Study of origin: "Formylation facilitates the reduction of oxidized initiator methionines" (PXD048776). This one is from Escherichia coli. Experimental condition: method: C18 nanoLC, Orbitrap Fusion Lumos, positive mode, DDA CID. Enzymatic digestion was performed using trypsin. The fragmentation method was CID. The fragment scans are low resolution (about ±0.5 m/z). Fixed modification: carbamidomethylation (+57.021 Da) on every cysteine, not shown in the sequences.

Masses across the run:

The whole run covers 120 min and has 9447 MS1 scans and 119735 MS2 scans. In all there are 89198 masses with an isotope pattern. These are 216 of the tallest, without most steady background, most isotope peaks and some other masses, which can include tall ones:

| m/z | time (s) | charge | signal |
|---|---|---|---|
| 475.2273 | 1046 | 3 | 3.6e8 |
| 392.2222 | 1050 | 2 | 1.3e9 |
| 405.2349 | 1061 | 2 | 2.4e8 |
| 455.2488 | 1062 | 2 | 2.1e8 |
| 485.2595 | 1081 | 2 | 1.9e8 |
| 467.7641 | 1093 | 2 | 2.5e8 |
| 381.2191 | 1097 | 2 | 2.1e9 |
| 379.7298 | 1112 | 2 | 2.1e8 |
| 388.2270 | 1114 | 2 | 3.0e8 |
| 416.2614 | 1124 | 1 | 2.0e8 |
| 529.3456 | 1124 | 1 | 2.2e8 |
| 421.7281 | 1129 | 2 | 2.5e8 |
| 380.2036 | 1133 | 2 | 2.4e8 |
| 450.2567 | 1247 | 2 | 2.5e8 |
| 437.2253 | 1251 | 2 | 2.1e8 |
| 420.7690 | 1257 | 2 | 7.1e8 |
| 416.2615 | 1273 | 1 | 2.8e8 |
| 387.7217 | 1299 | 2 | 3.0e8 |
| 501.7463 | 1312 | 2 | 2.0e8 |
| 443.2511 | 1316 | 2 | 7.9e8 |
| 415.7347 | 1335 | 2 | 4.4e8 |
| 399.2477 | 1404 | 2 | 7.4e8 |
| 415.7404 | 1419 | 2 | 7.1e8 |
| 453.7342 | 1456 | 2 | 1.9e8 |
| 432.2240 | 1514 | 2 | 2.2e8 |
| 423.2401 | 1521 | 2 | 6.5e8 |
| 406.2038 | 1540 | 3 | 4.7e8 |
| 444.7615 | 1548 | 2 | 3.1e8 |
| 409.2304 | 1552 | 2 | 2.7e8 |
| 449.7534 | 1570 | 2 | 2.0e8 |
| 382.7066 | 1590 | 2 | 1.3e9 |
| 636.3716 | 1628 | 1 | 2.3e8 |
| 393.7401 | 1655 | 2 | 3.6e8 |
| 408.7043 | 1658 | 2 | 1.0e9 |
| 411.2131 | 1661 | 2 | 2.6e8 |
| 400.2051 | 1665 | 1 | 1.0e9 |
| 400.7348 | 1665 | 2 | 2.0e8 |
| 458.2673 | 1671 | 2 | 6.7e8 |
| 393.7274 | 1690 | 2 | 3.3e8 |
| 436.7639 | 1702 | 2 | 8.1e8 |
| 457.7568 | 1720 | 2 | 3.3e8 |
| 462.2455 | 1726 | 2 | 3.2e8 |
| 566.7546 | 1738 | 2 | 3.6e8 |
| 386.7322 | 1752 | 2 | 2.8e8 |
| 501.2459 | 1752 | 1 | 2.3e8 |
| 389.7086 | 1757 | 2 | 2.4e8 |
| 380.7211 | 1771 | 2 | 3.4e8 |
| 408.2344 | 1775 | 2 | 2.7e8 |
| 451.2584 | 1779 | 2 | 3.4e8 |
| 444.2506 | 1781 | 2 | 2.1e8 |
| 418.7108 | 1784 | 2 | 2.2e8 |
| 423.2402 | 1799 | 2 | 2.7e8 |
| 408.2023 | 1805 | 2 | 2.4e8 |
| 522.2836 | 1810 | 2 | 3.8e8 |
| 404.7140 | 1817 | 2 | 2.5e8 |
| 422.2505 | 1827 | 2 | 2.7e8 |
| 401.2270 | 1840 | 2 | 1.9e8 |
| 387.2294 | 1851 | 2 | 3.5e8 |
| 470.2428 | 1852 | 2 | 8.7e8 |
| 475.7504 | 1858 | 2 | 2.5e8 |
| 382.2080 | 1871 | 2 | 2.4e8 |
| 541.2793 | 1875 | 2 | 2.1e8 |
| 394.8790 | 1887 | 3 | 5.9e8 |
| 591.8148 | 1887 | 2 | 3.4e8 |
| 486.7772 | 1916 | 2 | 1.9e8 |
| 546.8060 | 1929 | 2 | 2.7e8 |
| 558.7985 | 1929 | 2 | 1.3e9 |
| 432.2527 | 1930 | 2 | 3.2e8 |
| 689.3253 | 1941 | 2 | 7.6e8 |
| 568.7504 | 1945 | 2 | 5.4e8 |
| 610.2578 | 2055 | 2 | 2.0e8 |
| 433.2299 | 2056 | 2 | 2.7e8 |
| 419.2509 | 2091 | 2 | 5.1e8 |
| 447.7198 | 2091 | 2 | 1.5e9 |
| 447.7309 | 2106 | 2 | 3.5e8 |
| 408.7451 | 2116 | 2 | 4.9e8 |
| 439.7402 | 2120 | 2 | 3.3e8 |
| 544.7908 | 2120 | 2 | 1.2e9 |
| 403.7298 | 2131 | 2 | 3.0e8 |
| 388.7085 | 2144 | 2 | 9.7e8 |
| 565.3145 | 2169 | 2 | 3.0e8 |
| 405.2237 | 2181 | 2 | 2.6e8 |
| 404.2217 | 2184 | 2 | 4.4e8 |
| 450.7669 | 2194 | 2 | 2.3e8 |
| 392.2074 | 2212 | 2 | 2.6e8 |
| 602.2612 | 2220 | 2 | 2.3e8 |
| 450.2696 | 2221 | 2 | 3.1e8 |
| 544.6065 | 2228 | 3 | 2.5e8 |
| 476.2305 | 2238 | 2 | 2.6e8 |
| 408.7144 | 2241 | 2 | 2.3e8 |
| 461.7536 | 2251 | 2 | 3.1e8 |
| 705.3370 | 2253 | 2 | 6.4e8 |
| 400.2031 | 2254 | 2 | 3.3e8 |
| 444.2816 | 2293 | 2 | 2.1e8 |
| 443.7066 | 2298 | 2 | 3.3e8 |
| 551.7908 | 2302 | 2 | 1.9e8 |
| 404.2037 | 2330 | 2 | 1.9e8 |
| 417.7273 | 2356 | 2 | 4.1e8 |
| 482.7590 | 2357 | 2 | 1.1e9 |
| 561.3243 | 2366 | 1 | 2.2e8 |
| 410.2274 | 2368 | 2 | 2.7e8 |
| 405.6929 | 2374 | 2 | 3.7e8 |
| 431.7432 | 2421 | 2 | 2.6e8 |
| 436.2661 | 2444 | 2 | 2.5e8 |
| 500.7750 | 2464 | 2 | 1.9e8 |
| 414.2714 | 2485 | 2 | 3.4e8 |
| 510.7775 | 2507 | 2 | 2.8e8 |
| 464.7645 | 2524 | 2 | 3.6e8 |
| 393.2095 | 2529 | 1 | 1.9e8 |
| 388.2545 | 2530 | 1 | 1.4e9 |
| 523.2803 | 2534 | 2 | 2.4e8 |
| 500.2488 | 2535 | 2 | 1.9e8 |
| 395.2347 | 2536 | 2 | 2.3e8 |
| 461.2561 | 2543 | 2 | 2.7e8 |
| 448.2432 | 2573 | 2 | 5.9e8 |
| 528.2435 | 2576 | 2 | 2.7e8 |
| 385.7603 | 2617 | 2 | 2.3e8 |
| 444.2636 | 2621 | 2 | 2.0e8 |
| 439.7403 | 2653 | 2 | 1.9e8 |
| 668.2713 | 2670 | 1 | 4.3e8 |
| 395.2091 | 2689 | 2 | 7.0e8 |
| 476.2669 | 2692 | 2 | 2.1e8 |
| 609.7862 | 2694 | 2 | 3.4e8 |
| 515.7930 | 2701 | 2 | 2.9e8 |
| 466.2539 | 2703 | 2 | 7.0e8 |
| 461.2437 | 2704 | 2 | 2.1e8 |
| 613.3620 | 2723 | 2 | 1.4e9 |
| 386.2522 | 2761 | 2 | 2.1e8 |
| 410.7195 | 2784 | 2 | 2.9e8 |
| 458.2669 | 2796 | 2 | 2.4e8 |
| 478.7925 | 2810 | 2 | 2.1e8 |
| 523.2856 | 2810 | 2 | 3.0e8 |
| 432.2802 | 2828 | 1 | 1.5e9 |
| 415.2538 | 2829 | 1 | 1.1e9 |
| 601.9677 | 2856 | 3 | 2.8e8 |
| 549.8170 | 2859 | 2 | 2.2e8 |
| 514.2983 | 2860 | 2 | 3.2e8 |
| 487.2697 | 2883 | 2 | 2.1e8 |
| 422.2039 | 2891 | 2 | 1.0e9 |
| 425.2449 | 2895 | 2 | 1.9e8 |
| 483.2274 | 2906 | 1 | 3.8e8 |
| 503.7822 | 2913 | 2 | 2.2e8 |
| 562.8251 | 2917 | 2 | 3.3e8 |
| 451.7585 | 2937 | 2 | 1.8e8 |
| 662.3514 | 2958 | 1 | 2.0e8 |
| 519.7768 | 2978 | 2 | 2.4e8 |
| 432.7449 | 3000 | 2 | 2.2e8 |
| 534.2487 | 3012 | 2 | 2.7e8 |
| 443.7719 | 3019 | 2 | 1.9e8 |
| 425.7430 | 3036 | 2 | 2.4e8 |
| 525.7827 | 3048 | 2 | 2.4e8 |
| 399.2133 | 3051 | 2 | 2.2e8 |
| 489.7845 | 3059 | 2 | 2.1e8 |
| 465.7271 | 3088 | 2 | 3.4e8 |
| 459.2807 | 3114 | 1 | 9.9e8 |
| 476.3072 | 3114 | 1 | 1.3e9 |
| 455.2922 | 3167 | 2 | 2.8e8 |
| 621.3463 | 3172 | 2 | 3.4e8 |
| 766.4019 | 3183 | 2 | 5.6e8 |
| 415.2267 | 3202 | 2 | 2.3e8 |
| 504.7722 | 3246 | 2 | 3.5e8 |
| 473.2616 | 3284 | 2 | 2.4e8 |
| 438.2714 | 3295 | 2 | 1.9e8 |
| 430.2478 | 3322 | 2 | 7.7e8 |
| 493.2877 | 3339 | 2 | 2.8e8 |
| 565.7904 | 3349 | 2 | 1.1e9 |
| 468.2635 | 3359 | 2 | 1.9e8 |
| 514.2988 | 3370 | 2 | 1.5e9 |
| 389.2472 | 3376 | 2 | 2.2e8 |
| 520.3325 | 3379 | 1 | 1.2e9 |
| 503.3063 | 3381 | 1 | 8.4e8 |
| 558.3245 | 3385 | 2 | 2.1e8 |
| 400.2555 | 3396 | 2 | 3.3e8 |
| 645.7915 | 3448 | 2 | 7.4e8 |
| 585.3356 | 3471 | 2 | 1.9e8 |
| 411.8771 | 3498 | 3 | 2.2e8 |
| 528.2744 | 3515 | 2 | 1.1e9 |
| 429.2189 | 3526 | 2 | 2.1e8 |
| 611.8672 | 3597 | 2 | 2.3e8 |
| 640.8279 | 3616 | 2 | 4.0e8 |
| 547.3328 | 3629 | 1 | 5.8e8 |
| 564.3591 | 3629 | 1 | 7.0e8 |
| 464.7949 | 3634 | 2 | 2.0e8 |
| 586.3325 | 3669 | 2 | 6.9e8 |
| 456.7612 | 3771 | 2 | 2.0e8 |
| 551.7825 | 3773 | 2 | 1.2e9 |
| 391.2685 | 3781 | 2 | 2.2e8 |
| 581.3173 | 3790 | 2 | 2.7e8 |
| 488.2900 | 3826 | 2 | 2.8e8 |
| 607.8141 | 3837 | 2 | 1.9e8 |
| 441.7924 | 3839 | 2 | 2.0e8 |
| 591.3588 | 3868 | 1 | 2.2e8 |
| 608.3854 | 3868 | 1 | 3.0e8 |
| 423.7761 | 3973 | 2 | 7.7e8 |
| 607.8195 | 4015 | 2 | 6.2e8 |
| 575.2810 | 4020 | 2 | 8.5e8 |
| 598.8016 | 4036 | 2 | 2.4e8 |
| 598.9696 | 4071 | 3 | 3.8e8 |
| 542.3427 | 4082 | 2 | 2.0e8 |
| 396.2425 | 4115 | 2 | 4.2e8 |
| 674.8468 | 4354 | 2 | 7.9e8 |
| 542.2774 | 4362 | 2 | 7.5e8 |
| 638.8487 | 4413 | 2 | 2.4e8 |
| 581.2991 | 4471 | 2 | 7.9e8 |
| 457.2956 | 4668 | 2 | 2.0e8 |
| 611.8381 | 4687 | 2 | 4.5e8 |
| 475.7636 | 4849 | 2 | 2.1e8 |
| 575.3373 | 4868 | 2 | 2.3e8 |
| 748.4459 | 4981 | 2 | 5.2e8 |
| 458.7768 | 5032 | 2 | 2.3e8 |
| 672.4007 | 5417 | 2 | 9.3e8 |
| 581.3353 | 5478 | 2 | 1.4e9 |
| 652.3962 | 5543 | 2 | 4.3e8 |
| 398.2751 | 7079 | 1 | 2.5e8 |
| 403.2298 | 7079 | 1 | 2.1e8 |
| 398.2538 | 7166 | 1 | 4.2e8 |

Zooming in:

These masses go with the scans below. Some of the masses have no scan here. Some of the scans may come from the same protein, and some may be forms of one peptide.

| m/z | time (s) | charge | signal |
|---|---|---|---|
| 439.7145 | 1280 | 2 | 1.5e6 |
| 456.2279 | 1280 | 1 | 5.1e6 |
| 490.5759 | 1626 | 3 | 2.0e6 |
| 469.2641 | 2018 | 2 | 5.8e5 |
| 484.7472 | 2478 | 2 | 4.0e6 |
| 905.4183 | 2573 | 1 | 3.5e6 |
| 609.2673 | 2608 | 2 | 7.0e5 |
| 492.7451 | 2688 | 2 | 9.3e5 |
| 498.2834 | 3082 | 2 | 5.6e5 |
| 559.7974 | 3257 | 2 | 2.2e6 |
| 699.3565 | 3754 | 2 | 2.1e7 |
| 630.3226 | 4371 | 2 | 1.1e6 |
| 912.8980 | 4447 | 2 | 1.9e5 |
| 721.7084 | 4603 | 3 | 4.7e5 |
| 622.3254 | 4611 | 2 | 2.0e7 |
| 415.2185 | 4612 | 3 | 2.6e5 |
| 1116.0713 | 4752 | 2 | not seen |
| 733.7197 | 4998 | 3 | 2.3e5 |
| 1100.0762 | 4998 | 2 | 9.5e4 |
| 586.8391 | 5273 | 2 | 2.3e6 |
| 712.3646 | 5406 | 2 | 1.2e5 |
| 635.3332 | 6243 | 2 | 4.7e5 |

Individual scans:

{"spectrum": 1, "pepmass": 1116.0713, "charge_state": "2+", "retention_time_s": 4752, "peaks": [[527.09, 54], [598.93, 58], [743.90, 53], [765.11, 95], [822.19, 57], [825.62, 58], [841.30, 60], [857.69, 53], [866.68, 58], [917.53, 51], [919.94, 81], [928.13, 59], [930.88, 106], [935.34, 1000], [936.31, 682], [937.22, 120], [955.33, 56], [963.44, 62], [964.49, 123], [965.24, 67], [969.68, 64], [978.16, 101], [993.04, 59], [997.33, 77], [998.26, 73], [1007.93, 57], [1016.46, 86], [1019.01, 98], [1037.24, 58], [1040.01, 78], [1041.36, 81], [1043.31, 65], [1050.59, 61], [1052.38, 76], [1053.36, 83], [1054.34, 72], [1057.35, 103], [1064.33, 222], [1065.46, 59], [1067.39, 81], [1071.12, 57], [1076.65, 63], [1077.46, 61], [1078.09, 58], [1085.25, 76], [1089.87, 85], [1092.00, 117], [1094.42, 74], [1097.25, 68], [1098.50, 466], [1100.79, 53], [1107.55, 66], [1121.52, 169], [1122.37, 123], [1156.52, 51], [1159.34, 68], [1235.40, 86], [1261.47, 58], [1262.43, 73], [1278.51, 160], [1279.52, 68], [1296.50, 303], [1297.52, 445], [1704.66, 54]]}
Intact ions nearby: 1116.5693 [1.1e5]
Likeliest peptide: GEAIGVIAAQSIGEPGTQLTM[Dioxidation]R
P(correct): 30%
Lower-ranked matches: another sequence or form - 70%
Protein: DNA-directed RNA polymerase subunit beta' (rpoC, P0A8T8), if the peptide is right
Ions assigned: 527.09 b6, 930.88 y18 2+, 935.34 y8, 936.31 y8 13C, 997.33 b11, 1064.33 y9, 1065.46 y9 13C, 1121.52 y10, 1122.37 y10 13C, 1278.51 b14-H2O, 1296.50 b14, 1704.66 y16

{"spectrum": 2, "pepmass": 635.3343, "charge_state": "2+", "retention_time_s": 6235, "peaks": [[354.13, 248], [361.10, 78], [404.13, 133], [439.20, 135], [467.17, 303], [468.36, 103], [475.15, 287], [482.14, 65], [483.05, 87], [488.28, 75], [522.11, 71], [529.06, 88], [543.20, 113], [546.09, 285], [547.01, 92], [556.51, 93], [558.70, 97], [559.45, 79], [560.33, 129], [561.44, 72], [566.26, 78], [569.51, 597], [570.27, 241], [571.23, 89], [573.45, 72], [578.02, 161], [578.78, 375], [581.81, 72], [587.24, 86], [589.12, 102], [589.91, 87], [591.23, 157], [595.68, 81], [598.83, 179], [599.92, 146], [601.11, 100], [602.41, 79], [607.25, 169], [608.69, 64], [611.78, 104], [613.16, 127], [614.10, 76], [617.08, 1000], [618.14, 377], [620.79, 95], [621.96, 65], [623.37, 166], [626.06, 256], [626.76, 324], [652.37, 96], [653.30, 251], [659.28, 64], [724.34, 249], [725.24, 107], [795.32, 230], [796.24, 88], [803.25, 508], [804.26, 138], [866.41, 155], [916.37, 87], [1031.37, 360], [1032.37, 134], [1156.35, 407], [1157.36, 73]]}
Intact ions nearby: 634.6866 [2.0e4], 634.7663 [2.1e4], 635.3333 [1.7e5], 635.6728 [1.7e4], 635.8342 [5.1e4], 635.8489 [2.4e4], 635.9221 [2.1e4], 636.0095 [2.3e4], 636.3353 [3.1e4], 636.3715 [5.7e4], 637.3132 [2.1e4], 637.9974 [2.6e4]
Likeliest peptide: [Delta:H(2)C(2)]-VIDIWAAANDR
P(correct): 90%
Lower-ranked matches: none in contention
Protein: DNA-directed RNA polymerase subunit beta' (rpoC, P0A8T8)
Ions assigned: 354.13 b3, 404.13 y3, 439.20 a4, 467.17 b4, 468.36 b4 13C, 475.15 y4, 546.09 y5, 547.01 y5 13C, 617.08 y6, 618.14 y6 13C, 653.30 b5, 724.34 b6, 725.24 b6 13C, 795.32 b7, 796.24 b7 13C, 803.25 y7, 804.26 y7 13C, 866.41 b8, 916.37 y8, 1031.37 y9, 1032.37 y9 13C

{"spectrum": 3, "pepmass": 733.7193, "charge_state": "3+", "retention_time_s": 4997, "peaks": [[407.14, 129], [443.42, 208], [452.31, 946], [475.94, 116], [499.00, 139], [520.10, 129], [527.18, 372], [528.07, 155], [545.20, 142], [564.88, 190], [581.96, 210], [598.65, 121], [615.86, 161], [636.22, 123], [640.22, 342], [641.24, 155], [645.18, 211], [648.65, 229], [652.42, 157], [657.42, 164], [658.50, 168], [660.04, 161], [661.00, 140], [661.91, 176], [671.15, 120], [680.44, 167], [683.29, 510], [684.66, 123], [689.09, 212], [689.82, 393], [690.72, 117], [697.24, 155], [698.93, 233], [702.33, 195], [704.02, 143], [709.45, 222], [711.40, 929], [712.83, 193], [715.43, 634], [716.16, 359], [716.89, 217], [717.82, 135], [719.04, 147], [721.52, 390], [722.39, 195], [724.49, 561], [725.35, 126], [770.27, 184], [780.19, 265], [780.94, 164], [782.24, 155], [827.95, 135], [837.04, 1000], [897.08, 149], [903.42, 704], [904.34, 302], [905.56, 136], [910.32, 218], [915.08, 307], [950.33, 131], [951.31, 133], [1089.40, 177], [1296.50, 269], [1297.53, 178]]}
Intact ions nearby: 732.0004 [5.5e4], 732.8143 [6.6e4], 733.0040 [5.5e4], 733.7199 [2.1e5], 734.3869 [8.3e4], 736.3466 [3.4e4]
Likeliest peptide: GEAIGVIAAQSIGEPGTQLTMR
P(correct): 99%
Lower-ranked matches: none in contention
Protein: DNA-directed RNA polymerase subunit beta' (rpoC, P0A8T8)
Ions assigned: 407.14 y3, 452.31 y8 2+, 520.10 y4, 527.18 b6, 528.07 b6 13C, 545.20 y10 2+, 640.22 b7, 641.24 b7 13C, 645.18 y12 2+, 697.24 b15 2+, 709.45 y13 2+, 711.40 b8, 780.19 y15 2+, 782.24 b9, 837.04 y16 2+, 897.08 b19 2+, 903.42 y8, 904.34 y8 13C, 910.32 b10, 915.08 y18 2+, 1089.40 y10, 1296.50 b14, 1297.53 b14 13C

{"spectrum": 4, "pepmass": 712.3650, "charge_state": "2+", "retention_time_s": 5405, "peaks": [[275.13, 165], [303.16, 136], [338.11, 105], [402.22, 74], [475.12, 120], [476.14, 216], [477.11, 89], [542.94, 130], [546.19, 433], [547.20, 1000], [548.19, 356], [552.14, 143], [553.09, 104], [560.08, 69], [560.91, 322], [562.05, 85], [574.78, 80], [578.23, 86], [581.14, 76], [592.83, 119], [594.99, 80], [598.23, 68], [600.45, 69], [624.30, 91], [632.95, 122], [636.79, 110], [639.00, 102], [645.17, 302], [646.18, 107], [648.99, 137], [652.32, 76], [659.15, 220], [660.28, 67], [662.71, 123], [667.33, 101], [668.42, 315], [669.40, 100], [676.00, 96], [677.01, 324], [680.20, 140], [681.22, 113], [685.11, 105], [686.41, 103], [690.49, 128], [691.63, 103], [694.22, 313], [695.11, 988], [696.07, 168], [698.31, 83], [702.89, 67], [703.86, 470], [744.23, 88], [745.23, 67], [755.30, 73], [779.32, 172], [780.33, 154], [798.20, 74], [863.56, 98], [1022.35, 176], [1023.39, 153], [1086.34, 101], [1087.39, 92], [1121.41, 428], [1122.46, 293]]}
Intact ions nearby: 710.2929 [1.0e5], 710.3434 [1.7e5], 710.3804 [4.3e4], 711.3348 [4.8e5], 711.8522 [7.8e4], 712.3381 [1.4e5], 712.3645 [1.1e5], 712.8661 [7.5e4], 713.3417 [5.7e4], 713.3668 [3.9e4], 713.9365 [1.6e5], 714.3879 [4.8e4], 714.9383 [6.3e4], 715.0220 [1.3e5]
Likeliest peptide: [Delta:H(2)C(2)]-YIVNEVQDVYR
P(correct): 85%
Lower-ranked matches: another sequence or form - 15%
Protein: DNA-directed RNA polymerase subunit beta' (rpoC, P0A8T8)
Ions assigned: 275.13 a2, 303.16 b2, 338.11 y2, 402.22 b3, 552.14 y4, 645.17 b5, 646.18 b5 13C, 680.20 y5, 744.23 b6, 779.32 y6, 1022.35 y8, 1086.34 b9, 1121.41 y9, 1122.46 y9 13C

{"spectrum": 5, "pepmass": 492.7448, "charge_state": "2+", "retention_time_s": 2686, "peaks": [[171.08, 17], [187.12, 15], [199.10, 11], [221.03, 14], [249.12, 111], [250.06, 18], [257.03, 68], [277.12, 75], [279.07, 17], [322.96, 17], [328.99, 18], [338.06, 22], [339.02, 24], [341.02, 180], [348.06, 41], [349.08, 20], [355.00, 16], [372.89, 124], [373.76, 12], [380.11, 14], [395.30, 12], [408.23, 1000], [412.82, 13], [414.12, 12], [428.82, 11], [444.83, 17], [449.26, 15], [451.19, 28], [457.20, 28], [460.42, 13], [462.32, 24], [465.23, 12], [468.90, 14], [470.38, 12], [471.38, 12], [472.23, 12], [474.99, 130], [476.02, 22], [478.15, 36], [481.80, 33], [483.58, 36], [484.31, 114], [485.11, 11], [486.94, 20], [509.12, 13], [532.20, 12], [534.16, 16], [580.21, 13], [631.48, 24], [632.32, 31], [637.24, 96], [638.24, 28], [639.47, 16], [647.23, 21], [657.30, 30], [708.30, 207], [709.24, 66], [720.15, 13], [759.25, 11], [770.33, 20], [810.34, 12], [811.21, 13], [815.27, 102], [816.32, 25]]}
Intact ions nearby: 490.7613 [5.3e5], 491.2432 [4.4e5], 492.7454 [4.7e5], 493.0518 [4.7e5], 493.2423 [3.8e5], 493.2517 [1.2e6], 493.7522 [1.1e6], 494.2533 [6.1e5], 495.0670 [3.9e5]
Likeliest peptide: M[Dioxidation]IAGELYR
P(correct): 90%
Lower-ranked matches: none in contention
Protein: Maltose O-acetyltransferase (maa, P77791)
Ions assigned: 249.12 a2, 277.12 b2, 338.06 y2, 348.06 b3, 451.19 y3, 637.24 y5, 638.24 y5 13C, 647.23 b6, 708.30 y6, 709.24 y6 13C

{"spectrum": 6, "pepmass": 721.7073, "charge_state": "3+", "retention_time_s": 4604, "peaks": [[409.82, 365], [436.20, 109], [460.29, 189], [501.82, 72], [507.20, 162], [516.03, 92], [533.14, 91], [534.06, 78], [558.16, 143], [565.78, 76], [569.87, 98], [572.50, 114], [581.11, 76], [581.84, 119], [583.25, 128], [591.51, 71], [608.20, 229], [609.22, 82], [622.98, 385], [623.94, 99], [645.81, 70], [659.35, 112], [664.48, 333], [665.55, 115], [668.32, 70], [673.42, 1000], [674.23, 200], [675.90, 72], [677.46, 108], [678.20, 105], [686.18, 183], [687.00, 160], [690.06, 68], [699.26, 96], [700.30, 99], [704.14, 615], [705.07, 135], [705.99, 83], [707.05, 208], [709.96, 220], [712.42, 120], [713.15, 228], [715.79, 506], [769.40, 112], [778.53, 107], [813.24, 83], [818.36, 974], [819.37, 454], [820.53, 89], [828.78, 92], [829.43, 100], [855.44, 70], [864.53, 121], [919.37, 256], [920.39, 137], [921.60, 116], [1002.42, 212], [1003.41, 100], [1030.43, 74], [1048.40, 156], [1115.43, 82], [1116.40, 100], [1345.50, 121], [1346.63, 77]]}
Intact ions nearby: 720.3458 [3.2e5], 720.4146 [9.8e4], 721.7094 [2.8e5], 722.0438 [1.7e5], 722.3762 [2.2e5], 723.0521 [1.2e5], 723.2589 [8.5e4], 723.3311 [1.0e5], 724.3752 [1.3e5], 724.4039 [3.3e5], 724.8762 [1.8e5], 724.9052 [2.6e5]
Likeliest peptide: GLM[Dioxidation]AKPDGSIIETPITANFR
P(correct): 85%
Lower-ranked matches: another sequence or form - 15%
Protein: DNA-directed RNA polymerase subunit beta' (rpoC, P0A8T8)
Ions assigned: 409.82 y7 2+, 436.20 y3, 460.29 y8 2+, 501.82 b10 2+, 507.20 y4, 533.14 b5, 558.16 b11 2+, 608.20 y5, 609.22 y5 13C, 622.98 b12 2+, 664.48 b13-H2O 2+, 673.42 b13 2+, 709.96 y13 2+, 715.79 precursor-H2O 3+, 769.40 b15-H2O 2+, 778.53 b15 2+, 818.36 y7, 819.37 y7 13C, 828.78 b16 2+, 855.44 b17-H2O 2+, 864.53 b17 2+, 919.37 y8, 920.39 y8 13C, 1002.42 b10, 1003.41 b10 13C, 1030.43 y9-H2O, 1048.40 y9, 1115.43 b11, 1345.50 b13, 1346.63 b13 13C

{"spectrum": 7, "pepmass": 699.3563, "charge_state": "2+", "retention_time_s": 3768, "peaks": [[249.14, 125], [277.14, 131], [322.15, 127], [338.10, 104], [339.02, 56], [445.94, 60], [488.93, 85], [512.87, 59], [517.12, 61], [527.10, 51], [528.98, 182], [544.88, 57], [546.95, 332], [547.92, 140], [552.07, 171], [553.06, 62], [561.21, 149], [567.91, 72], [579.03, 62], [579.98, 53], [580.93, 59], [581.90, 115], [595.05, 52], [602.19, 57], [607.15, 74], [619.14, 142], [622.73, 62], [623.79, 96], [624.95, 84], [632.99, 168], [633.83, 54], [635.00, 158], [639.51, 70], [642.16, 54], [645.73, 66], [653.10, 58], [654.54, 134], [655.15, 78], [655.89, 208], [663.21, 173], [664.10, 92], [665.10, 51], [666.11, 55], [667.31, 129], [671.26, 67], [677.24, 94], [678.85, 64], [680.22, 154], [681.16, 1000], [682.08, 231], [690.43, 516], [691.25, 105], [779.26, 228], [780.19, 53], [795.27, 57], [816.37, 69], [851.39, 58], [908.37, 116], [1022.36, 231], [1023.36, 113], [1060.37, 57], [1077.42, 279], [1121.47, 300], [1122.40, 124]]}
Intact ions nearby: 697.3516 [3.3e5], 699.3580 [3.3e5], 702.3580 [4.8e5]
Relative to scan 4, this peptide measures about 26.02 Da lighter. The peaks in common include that scan's y2, y4, y5, y6, y8 and y9. Shifted by that mass: that scan's b2 to 277.14, b5 to 619.14, b9 to 1060.37.
Likeliest peptide: YIVNEVQDVYR
P(correct): 99%
Lower-ranked matches: none in contention
Protein: DNA-directed RNA polymerase subunit beta' (rpoC, P0A8T8)
Ions assigned: 249.14 a2, 277.14 b2, 338.10 y2, 552.07 y4, 553.06 y4 13C, 561.21 y9 2+, 602.19 b5-NH3, 619.14 b5, 663.21 y5-NH3, 664.10 y5-NH3 13C, 680.22 y5, 690.43 precursor-H2O 2+, 779.26 y6, 780.19 y6 13C, 908.37 y7, 1022.36 y8, 1023.36 y8 13C, 1060.37 b9, 1121.47 y9, 1122.40 y9 13C

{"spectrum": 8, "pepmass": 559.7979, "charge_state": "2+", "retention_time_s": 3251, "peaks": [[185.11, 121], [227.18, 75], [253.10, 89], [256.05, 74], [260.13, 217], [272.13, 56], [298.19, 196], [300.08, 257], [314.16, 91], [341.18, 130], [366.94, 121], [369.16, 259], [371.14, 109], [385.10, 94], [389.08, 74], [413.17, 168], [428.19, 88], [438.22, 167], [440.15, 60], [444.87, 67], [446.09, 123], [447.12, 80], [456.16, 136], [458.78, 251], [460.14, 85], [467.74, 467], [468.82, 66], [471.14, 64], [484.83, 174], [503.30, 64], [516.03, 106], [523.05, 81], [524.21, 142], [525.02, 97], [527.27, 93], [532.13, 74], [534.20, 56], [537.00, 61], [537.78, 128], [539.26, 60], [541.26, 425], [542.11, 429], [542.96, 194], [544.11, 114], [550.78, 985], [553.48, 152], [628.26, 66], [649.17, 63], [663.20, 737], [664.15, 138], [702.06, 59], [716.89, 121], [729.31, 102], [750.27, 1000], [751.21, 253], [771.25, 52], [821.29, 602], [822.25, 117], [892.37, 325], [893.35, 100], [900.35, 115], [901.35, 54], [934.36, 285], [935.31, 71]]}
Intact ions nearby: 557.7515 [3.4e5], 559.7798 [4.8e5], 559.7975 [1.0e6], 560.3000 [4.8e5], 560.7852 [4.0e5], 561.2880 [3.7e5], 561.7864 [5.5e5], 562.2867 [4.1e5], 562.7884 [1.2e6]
Likeliest peptide: IALASPDM[Dioxidation]IR
P(correct): 85%
Lower-ranked matches: another sequence or form - 15%
Protein: DNA-directed RNA polymerase subunit beta' (rpoC, P0A8T8)
Ions assigned: 185.11 b2, 298.19 b3, 341.18 a4, 369.16 b4, 428.19 a5, 438.22 b5-H2O, 456.16 b5, 467.74 y8 2+, 503.30 y9 2+, 550.78 precursor-H2O 2+, 663.20 y5, 664.15 y5 13C, 750.27 y6, 751.21 y6 13C, 821.29 y7, 822.25 y7 13C, 934.36 y8, 935.31 y8 13C

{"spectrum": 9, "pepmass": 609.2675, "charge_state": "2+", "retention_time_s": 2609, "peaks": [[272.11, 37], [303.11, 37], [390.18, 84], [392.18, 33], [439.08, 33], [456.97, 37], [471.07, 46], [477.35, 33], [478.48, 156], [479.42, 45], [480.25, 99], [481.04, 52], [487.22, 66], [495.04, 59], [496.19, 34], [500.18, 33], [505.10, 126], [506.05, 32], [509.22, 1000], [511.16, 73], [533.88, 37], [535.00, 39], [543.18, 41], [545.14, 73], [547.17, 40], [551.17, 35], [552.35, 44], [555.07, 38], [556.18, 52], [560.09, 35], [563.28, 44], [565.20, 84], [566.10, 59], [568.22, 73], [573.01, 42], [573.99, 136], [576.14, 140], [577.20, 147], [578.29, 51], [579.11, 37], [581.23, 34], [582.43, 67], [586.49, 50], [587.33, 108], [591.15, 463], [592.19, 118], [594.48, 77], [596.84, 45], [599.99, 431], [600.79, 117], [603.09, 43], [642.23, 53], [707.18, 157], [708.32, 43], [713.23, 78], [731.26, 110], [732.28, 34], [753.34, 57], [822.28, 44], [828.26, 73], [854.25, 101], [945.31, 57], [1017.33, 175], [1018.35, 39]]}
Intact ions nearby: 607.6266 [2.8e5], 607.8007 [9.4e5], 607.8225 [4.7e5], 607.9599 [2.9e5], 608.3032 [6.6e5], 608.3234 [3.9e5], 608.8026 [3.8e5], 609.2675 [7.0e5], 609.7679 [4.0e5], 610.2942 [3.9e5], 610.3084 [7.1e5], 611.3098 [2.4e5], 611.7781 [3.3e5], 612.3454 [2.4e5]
Likeliest peptide: SIYM[Oxidation]MADSGAR
P(correct): 98%
Lower-ranked matches: none in contention
Protein: DNA-directed RNA polymerase subunit beta' (rpoC, P0A8T8)
Ions assigned: 303.11 y3, 390.18 y4, 487.22 y5-H2O, 505.10 y5, 506.05 y5 13C, 509.22 y9 2+, 511.16 b4, 576.14 y6, 599.99 precursor-H2O 2+, 642.23 b5, 707.18 y7, 708.32 y7 13C, 713.23 b6, 828.26 b7, 854.25 y8, 1017.33 y9, 1018.35 y9 13C

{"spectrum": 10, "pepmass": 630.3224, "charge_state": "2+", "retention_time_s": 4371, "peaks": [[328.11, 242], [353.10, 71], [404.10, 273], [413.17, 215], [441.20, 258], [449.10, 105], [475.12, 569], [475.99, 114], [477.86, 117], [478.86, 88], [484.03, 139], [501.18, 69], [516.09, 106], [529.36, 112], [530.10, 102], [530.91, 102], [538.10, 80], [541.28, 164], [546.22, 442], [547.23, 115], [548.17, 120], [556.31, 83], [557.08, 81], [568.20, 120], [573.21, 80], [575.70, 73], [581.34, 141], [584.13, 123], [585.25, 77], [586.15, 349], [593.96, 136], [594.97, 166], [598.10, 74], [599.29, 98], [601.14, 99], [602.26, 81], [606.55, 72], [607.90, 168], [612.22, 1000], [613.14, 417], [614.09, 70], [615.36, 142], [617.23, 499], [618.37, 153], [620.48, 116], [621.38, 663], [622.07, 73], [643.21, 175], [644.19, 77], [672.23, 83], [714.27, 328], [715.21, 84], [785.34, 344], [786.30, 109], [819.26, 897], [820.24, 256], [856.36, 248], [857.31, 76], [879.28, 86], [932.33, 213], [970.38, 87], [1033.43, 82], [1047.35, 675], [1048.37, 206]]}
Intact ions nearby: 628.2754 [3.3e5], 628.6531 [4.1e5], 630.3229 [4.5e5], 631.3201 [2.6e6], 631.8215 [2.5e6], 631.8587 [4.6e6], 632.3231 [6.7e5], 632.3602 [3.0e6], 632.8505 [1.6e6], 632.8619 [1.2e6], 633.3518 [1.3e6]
Against scan 2, this peptide measures about 10.02 Da lighter. Recurring here: that scan's y3, y4, y5 and y6. Moved by the same mass: that scan's b5 to 643.21, b6 to 714.27, b7 to 785.34, b8 to 856.36.
Likeliest peptide: VIDIW[Oxidation]AAANDR
P(correct): 90%
Lower-ranked matches: none in contention
Protein: DNA-directed RNA polymerase subunit beta' (rpoC, P0A8T8)
Ions assigned: 328.11 b3, 404.10 y3, 413.17 a4, 441.20 b4, 475.12 y4, 475.99 y4 13C, 546.22 y5, 547.23 y5 13C, 617.23 y6, 618.37 y6 13C, 621.38 precursor-H2O 2+, 643.21 b5, 644.19 b5 13C, 714.27 b6, 715.21 b6 13C, 785.34 b7, 786.30 b7 13C, 819.26 y7, 820.24 y7 13C, 856.36 b8, 857.31 b8 13C, 932.33 y8, 970.38 b9, 1047.35 y9, 1048.37 y9 13C

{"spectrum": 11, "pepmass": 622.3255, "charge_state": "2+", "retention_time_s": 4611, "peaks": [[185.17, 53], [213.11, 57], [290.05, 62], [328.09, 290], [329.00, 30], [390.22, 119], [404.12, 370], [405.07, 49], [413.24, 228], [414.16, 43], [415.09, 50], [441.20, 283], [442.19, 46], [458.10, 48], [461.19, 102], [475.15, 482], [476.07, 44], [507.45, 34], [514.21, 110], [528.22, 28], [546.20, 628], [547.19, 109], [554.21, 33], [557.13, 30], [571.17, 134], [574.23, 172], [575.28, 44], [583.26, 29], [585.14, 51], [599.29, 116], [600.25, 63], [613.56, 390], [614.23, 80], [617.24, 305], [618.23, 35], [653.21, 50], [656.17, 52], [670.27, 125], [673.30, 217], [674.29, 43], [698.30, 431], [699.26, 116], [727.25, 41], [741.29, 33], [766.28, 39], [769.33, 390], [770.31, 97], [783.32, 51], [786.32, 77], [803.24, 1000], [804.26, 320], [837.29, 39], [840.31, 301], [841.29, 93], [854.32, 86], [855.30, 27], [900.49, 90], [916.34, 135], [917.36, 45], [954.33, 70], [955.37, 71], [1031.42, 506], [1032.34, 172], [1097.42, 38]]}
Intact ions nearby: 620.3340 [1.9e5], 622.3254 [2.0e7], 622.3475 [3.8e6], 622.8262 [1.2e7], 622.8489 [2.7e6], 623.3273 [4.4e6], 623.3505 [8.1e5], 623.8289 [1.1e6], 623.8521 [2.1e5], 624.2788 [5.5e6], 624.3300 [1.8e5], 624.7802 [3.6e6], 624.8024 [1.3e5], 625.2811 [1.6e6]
Compared with scan 10, the neutral mass is about 15.99 Da lighter. Shared peaks include scan 10's b3, b4, y3, y4, y5 and y6. Shifted by that mass: scan 10's b6 to 698.30, b7 to 769.33, b8 to 840.31, b9 to 954.33, y7 to 803.24.
Likeliest peptide: VIDIWAAANDR
P(correct): 99%
Lower-ranked matches: none in contention
Protein: DNA-directed RNA polymerase subunit beta' (rpoC, P0A8T8)
Ions assigned: 185.17 a2, 213.11 b2, 290.05 y2, 328.09 b3, 404.12 y3, 405.07 y3 13C, 413.24 a4, 441.20 b4, 442.19 b4 13C, 458.10 y4-NH3, 475.15 y4, 476.07 y4 13C, 528.22 y5-H2O, 546.20 y5, 547.19 y5 13C, 599.29 a5 or y6-H2O, 613.56 precursor-H2O 2+, 614.23 precursor-NH3 2+, 617.24 y6, 618.23 y6 13C, 670.27 a6, 698.30 b6, 699.26 b6 13C, 769.33 b7, 770.31 b7 13C, 786.32 y7-NH3, 803.24 y7, 804.26 y7 13C, 840.31 b8, 841.29 b8 13C, 916.34 y8, 917.36 y8 13C, 954.33 b9, 1031.42 y9, 1032.34 y9 13C

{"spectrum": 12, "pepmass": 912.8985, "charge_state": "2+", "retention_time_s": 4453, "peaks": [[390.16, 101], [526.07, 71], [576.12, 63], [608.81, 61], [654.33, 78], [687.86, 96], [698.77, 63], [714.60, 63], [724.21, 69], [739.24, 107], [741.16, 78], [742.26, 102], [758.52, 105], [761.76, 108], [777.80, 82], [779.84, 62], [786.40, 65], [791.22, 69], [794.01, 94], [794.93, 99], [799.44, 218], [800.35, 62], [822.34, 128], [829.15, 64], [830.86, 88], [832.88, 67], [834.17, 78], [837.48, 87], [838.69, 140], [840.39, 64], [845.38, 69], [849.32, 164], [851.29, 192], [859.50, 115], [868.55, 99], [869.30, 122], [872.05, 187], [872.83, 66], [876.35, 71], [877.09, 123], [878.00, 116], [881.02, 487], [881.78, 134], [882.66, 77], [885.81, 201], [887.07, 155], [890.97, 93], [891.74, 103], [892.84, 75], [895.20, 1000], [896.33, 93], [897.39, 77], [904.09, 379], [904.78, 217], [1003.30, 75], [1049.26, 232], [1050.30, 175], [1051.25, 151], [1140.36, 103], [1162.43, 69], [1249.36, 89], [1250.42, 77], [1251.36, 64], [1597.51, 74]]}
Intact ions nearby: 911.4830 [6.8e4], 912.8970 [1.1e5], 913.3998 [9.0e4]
Likeliest peptide: QVSFNSIYM[Oxidation]M[Dioxidation]ADSGAR
P(correct): 90%
Lower-ranked matches: none in contention
Protein: DNA-directed RNA polymerase subunit beta' (rpoC, P0A8T8)
Ions assigned: 390.16 y4, 739.24 y7, 758.52 b7-H2O, 799.44 y14 2+, 849.32 y15 2+, 869.30 y8-NH3, 904.09 precursor-H2O 2+, 1049.26 y9, 1050.30 y9 13C, 1162.43 y10, 1249.36 y11 or b10, 1597.51 y14

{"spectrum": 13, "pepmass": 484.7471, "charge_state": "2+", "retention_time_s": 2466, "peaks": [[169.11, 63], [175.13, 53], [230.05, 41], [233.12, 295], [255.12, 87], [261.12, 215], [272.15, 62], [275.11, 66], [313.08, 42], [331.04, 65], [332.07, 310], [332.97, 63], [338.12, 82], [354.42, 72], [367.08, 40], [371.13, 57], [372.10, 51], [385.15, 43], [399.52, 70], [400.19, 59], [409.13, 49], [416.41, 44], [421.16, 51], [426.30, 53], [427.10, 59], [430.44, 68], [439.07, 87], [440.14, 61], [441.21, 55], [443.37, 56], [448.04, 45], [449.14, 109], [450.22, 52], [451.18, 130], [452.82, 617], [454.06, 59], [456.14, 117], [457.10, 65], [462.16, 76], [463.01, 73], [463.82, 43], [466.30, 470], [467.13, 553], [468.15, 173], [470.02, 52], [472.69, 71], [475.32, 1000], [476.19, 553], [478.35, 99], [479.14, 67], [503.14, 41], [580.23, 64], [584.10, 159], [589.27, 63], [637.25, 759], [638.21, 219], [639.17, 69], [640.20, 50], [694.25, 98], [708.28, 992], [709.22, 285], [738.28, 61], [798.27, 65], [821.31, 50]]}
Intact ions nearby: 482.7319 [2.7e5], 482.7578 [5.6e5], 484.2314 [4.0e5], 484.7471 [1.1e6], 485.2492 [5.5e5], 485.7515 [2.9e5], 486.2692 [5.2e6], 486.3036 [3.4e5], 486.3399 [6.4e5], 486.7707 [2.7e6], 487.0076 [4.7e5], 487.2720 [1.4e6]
Against scan 5, this peptide measures about 16.00 Da lighter. Shared peaks include scan 5's y2, y3, y5 and y6. Moved by the same mass: that scan's b2 to 261.12, b3 to 332.07.
Likeliest peptide: M[Oxidation]IAGELYR
P(correct): 99%
Lower-ranked matches: none in contention
Protein: Maltose O-acetyltransferase (maa, P77791)
Ions assigned: 175.13 y1, 233.12 a2, 261.12 b2, 332.07 b3, 338.12 y2, 371.13 b4-H2O, 451.18 y3, 475.32 precursor-H2O 2+, 580.23 y4, 637.25 y5, 638.21 y5 13C, 708.28 y6, 709.22 y6 13C, 821.31 y7

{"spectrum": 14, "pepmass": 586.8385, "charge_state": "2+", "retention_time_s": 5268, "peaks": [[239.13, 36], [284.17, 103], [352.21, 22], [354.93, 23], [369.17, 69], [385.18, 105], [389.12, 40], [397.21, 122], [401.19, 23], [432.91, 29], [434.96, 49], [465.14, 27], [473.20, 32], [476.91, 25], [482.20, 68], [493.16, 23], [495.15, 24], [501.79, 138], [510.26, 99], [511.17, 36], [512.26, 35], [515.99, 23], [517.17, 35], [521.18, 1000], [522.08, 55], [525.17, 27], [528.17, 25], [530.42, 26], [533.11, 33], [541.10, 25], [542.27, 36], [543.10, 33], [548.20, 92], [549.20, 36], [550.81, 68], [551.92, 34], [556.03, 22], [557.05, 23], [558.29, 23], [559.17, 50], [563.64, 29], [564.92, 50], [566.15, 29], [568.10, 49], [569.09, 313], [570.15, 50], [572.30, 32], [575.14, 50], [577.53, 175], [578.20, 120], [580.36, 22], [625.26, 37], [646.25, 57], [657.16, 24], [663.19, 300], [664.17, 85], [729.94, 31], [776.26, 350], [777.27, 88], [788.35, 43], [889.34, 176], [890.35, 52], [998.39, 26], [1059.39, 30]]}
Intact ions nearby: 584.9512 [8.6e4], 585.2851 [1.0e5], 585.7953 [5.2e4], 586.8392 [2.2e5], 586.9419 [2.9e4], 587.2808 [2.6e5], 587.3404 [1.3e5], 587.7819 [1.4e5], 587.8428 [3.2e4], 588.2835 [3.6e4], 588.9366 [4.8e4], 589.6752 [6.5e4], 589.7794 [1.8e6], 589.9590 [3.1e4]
Likeliest peptide: IGLLLDM[Dioxidation]PLR
P(correct): 90%
Lower-ranked matches: none in contention
Protein: DNA-directed RNA polymerase subunit beta' (rpoC, P0A8T8)
Ions assigned: 284.17 b3, 369.17 a4, 385.18 y3, 397.21 b4, 501.79 y8 2+, 510.26 b5, 511.17 b5 13C, 521.18 y9-H2O 2+, 548.20 y4, 549.20 y4 13C, 577.53 precursor-H2O 2+, 625.26 b6, 646.25 y5-NH3, 663.19 y5, 664.17 y5 13C, 776.26 y6, 777.27 y6 13C, 788.35 b7, 889.34 y7, 890.35 y7 13C, 998.39 b9

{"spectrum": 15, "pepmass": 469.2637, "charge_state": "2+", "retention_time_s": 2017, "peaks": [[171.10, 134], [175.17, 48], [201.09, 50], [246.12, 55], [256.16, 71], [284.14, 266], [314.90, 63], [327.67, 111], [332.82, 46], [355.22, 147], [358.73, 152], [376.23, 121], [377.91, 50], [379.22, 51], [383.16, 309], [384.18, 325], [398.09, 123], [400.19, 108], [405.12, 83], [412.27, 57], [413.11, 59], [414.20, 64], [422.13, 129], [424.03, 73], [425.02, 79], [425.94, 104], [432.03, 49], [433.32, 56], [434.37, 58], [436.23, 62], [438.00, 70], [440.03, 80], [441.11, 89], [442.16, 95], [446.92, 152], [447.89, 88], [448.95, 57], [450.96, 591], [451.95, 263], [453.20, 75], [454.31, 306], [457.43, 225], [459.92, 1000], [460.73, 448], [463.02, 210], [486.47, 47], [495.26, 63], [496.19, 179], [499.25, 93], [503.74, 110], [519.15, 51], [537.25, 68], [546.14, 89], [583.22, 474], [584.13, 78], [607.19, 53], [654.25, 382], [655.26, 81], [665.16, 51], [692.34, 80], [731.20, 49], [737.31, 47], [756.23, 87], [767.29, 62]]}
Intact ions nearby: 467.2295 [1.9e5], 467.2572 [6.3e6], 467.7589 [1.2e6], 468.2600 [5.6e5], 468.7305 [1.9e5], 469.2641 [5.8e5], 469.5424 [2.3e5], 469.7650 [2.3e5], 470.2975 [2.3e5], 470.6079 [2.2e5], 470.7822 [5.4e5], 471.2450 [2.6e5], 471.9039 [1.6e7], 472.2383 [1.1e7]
Likeliest peptide: [Delta:H(2)C(2)]-SGLASLHAR
P(correct): 80%
Lower-ranked matches: another sequence or form - 20%
Protein: DNA-directed RNA polymerase subunit beta' (rpoC, P0A8T8), if the peptide is right
Ions assigned: 171.10 b2, 175.17 y1, 246.12 y2, 256.16 a3, 284.14 b3, 327.67 y6 2+, 355.22 b4, 383.16 y3, 384.18 y7 2+, 414.20 a5, 442.16 b5, 459.92 precursor-H2O 2+, 496.19 y4, 537.25 b6-H2O, 583.22 y5, 584.13 y5 13C, 654.25 y6, 655.26 y6 13C, 692.34 b7, 767.29 y7

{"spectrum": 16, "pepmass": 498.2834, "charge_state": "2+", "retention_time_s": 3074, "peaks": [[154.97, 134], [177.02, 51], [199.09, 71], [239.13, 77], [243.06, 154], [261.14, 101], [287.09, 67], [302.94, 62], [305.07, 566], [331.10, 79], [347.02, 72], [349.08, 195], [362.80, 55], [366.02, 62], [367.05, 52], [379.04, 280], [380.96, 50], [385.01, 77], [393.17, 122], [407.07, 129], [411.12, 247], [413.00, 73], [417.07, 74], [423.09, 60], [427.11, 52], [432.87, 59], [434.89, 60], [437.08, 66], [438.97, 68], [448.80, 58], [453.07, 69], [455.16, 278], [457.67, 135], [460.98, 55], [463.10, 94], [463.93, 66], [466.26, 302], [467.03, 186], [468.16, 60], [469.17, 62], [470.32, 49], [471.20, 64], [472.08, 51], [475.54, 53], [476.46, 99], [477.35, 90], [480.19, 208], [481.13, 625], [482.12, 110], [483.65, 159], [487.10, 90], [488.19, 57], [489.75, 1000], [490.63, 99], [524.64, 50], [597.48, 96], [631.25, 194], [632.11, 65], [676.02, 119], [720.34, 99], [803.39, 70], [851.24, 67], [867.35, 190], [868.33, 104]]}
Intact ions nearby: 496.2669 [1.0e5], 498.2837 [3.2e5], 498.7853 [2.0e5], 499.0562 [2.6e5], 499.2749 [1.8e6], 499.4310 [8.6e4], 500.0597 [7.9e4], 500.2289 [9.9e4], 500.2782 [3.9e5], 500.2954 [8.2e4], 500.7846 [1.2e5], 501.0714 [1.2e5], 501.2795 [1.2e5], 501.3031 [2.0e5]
Likeliest peptide: KM[Oxidation]ALELFK
P(correct): 25%
Lower-ranked matches: another sequence or form - 75%
Protein: DNA-directed RNA polymerase subunit beta' (rpoC, P0A8T8), if the peptide is right
Ions assigned: 347.02 b3, 407.07 y3, 631.25 y5-H2O, 632.11 y5-H2O 13C, 720.34 y6, 867.35 y7, 868.33 y7 13C

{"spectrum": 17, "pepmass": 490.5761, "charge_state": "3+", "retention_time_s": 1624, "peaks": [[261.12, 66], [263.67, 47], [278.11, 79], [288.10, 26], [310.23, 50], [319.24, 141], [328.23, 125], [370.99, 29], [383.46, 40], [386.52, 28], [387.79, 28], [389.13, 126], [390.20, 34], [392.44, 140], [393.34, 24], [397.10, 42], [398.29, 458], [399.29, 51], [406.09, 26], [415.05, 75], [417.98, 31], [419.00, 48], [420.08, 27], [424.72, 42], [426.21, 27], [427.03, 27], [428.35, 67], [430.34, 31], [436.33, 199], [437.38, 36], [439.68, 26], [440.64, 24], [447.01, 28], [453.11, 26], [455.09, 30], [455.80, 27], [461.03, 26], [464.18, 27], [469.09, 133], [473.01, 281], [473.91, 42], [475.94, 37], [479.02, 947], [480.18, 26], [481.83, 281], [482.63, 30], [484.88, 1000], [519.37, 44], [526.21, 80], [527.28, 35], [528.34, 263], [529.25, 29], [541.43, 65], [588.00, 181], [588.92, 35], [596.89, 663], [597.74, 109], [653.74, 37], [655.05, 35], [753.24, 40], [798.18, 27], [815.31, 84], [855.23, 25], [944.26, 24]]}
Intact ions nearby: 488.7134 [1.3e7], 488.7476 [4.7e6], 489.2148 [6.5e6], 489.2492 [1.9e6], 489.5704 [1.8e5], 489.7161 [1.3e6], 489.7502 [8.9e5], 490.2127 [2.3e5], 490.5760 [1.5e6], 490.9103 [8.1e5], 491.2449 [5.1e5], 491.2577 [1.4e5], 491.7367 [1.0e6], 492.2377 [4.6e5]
Likeliest peptide: YNHSLAEEHTLR
P(correct): 99%
Lower-ranked matches: none in contention
Protein: Maltose O-acetyltransferase (maa, P77791)
Ions assigned: 278.11 b2, 288.10 y2, 328.23 y5 2+, 389.13 y3, 390.20 y3 13C, 397.10 b3-H2O, 398.29 y10 3+, 415.05 b3, 436.33 y11 3+, 473.01 b8 2+, 526.21 y4, 527.28 y4 13C, 528.34 y9 2+, 596.89 y10 2+, 653.74 y11 2+, 815.31 b7, 944.26 b8

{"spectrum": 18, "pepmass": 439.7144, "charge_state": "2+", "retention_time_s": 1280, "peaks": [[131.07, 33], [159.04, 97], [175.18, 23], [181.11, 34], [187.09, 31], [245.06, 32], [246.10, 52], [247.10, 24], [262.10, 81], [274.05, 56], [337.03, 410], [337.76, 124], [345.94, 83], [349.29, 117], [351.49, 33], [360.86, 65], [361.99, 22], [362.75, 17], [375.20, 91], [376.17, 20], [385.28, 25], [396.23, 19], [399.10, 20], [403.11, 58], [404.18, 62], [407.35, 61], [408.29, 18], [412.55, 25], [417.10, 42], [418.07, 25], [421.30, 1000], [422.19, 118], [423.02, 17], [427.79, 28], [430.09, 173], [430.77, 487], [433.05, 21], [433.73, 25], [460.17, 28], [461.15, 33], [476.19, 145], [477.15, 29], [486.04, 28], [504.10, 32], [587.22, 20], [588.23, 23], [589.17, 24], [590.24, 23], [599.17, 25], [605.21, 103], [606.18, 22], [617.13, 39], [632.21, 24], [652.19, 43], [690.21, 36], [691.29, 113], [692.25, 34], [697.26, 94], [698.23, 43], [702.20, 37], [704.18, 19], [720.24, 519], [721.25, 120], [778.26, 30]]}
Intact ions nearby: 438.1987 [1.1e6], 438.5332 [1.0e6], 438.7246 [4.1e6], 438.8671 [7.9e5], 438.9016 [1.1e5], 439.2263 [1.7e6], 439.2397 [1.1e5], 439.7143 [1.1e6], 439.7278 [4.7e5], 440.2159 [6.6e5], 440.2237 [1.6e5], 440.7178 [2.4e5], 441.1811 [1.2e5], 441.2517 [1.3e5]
Likeliest peptide: SADETLSR
P(correct): 99%
Lower-ranked matches: none in contention
Protein: Maltose O-acetyltransferase (maa, P77791)
Ions assigned: 131.07 a2, 159.04 b2, 175.18 y1, 245.06 y2-NH3, 246.10 a3, 262.10 y2, 274.05 b3, 375.20 y3, 376.17 y3 13C, 403.11 b4, 430.77 precursor-H2O 2+, 476.19 y4, 477.15 y4 13C, 486.04 b5-H2O, 504.10 b5, 587.22 y5-H2O, 588.23 y5-NH3, 599.17 b6-H2O, 605.21 y5, 606.18 y5 13C, 617.13 b6, 702.20 y6-H2O, 704.18 b7, 720.24 y6, 721.25 y6 13C

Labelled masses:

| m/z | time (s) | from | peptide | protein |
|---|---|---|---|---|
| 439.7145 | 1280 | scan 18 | SADETLSR | maa |
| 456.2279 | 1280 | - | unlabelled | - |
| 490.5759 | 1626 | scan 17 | YNHSLAEEHTLR | maa |
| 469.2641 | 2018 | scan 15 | [Delta:H(2)C(2)]-SGLASLHAR (uncertain) | rpoC, if the peptide is right |
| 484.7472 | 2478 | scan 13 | M[Oxidation]IAGELYR | maa |
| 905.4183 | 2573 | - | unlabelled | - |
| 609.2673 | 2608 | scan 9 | SIYM[Oxidation]MADSGAR | rpoC |
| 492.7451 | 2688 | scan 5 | M[Dioxidation]IAGELYR | maa |
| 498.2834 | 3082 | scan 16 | KM[Oxidation]ALELFK (only a guess) | rpoC, if the peptide is right |
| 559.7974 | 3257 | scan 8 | IALASPDM[Dioxidation]IR | rpoC |
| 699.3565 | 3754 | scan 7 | YIVNEVQDVYR | rpoC |
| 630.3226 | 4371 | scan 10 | VIDIW[Oxidation]AAANDR | rpoC |
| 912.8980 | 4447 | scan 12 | QVSFNSIYM[Oxidation]M[Dioxidation]ADSGAR | rpoC |
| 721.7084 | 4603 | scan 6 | GLM[Dioxidation]AKPDGSIIETPITANFR | rpoC |
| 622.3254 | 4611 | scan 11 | VIDIWAAANDR | rpoC |
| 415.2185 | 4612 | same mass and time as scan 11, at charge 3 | VIDIWAAANDR | rpoC |
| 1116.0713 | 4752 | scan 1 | GEAIGVIAAQSIGEPGTQLTM[Dioxidation]R (only a guess) | rpoC, if the peptide is right |
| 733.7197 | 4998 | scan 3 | GEAIGVIAAQSIGEPGTQLTMR | rpoC |
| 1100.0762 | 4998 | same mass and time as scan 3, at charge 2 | GEAIGVIAAQSIGEPGTQLTMR | rpoC |
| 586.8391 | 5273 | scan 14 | IGLLLDM[Dioxidation]PLR | rpoC |
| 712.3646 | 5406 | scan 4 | [Delta:H(2)C(2)]-YIVNEVQDVYR | rpoC |
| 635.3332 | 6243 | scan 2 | [Delta:H(2)C(2)]-VIDIWAAANDR | rpoC |

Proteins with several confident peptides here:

- Scans 2, 3, 4, 6, 7, 8, 9, 10, 11, 12 and 14: 8 peptides of DNA-directed RNA polymerase subunit beta' (rpoC, P0A8T8). These scans cover residues 22-31, 124-133, 682-692, 716-731, 745-764, 912-933 and 1232-1242 of its 1407 residues. Scans 1, 15 and 16 may belong here too.
- Scans 5, 13, 17 and 18: 3 peptides of Maltose O-acetyltransferase (maa, P77791). These scans cover residues 8-23 and 35-46 of its 183 residues.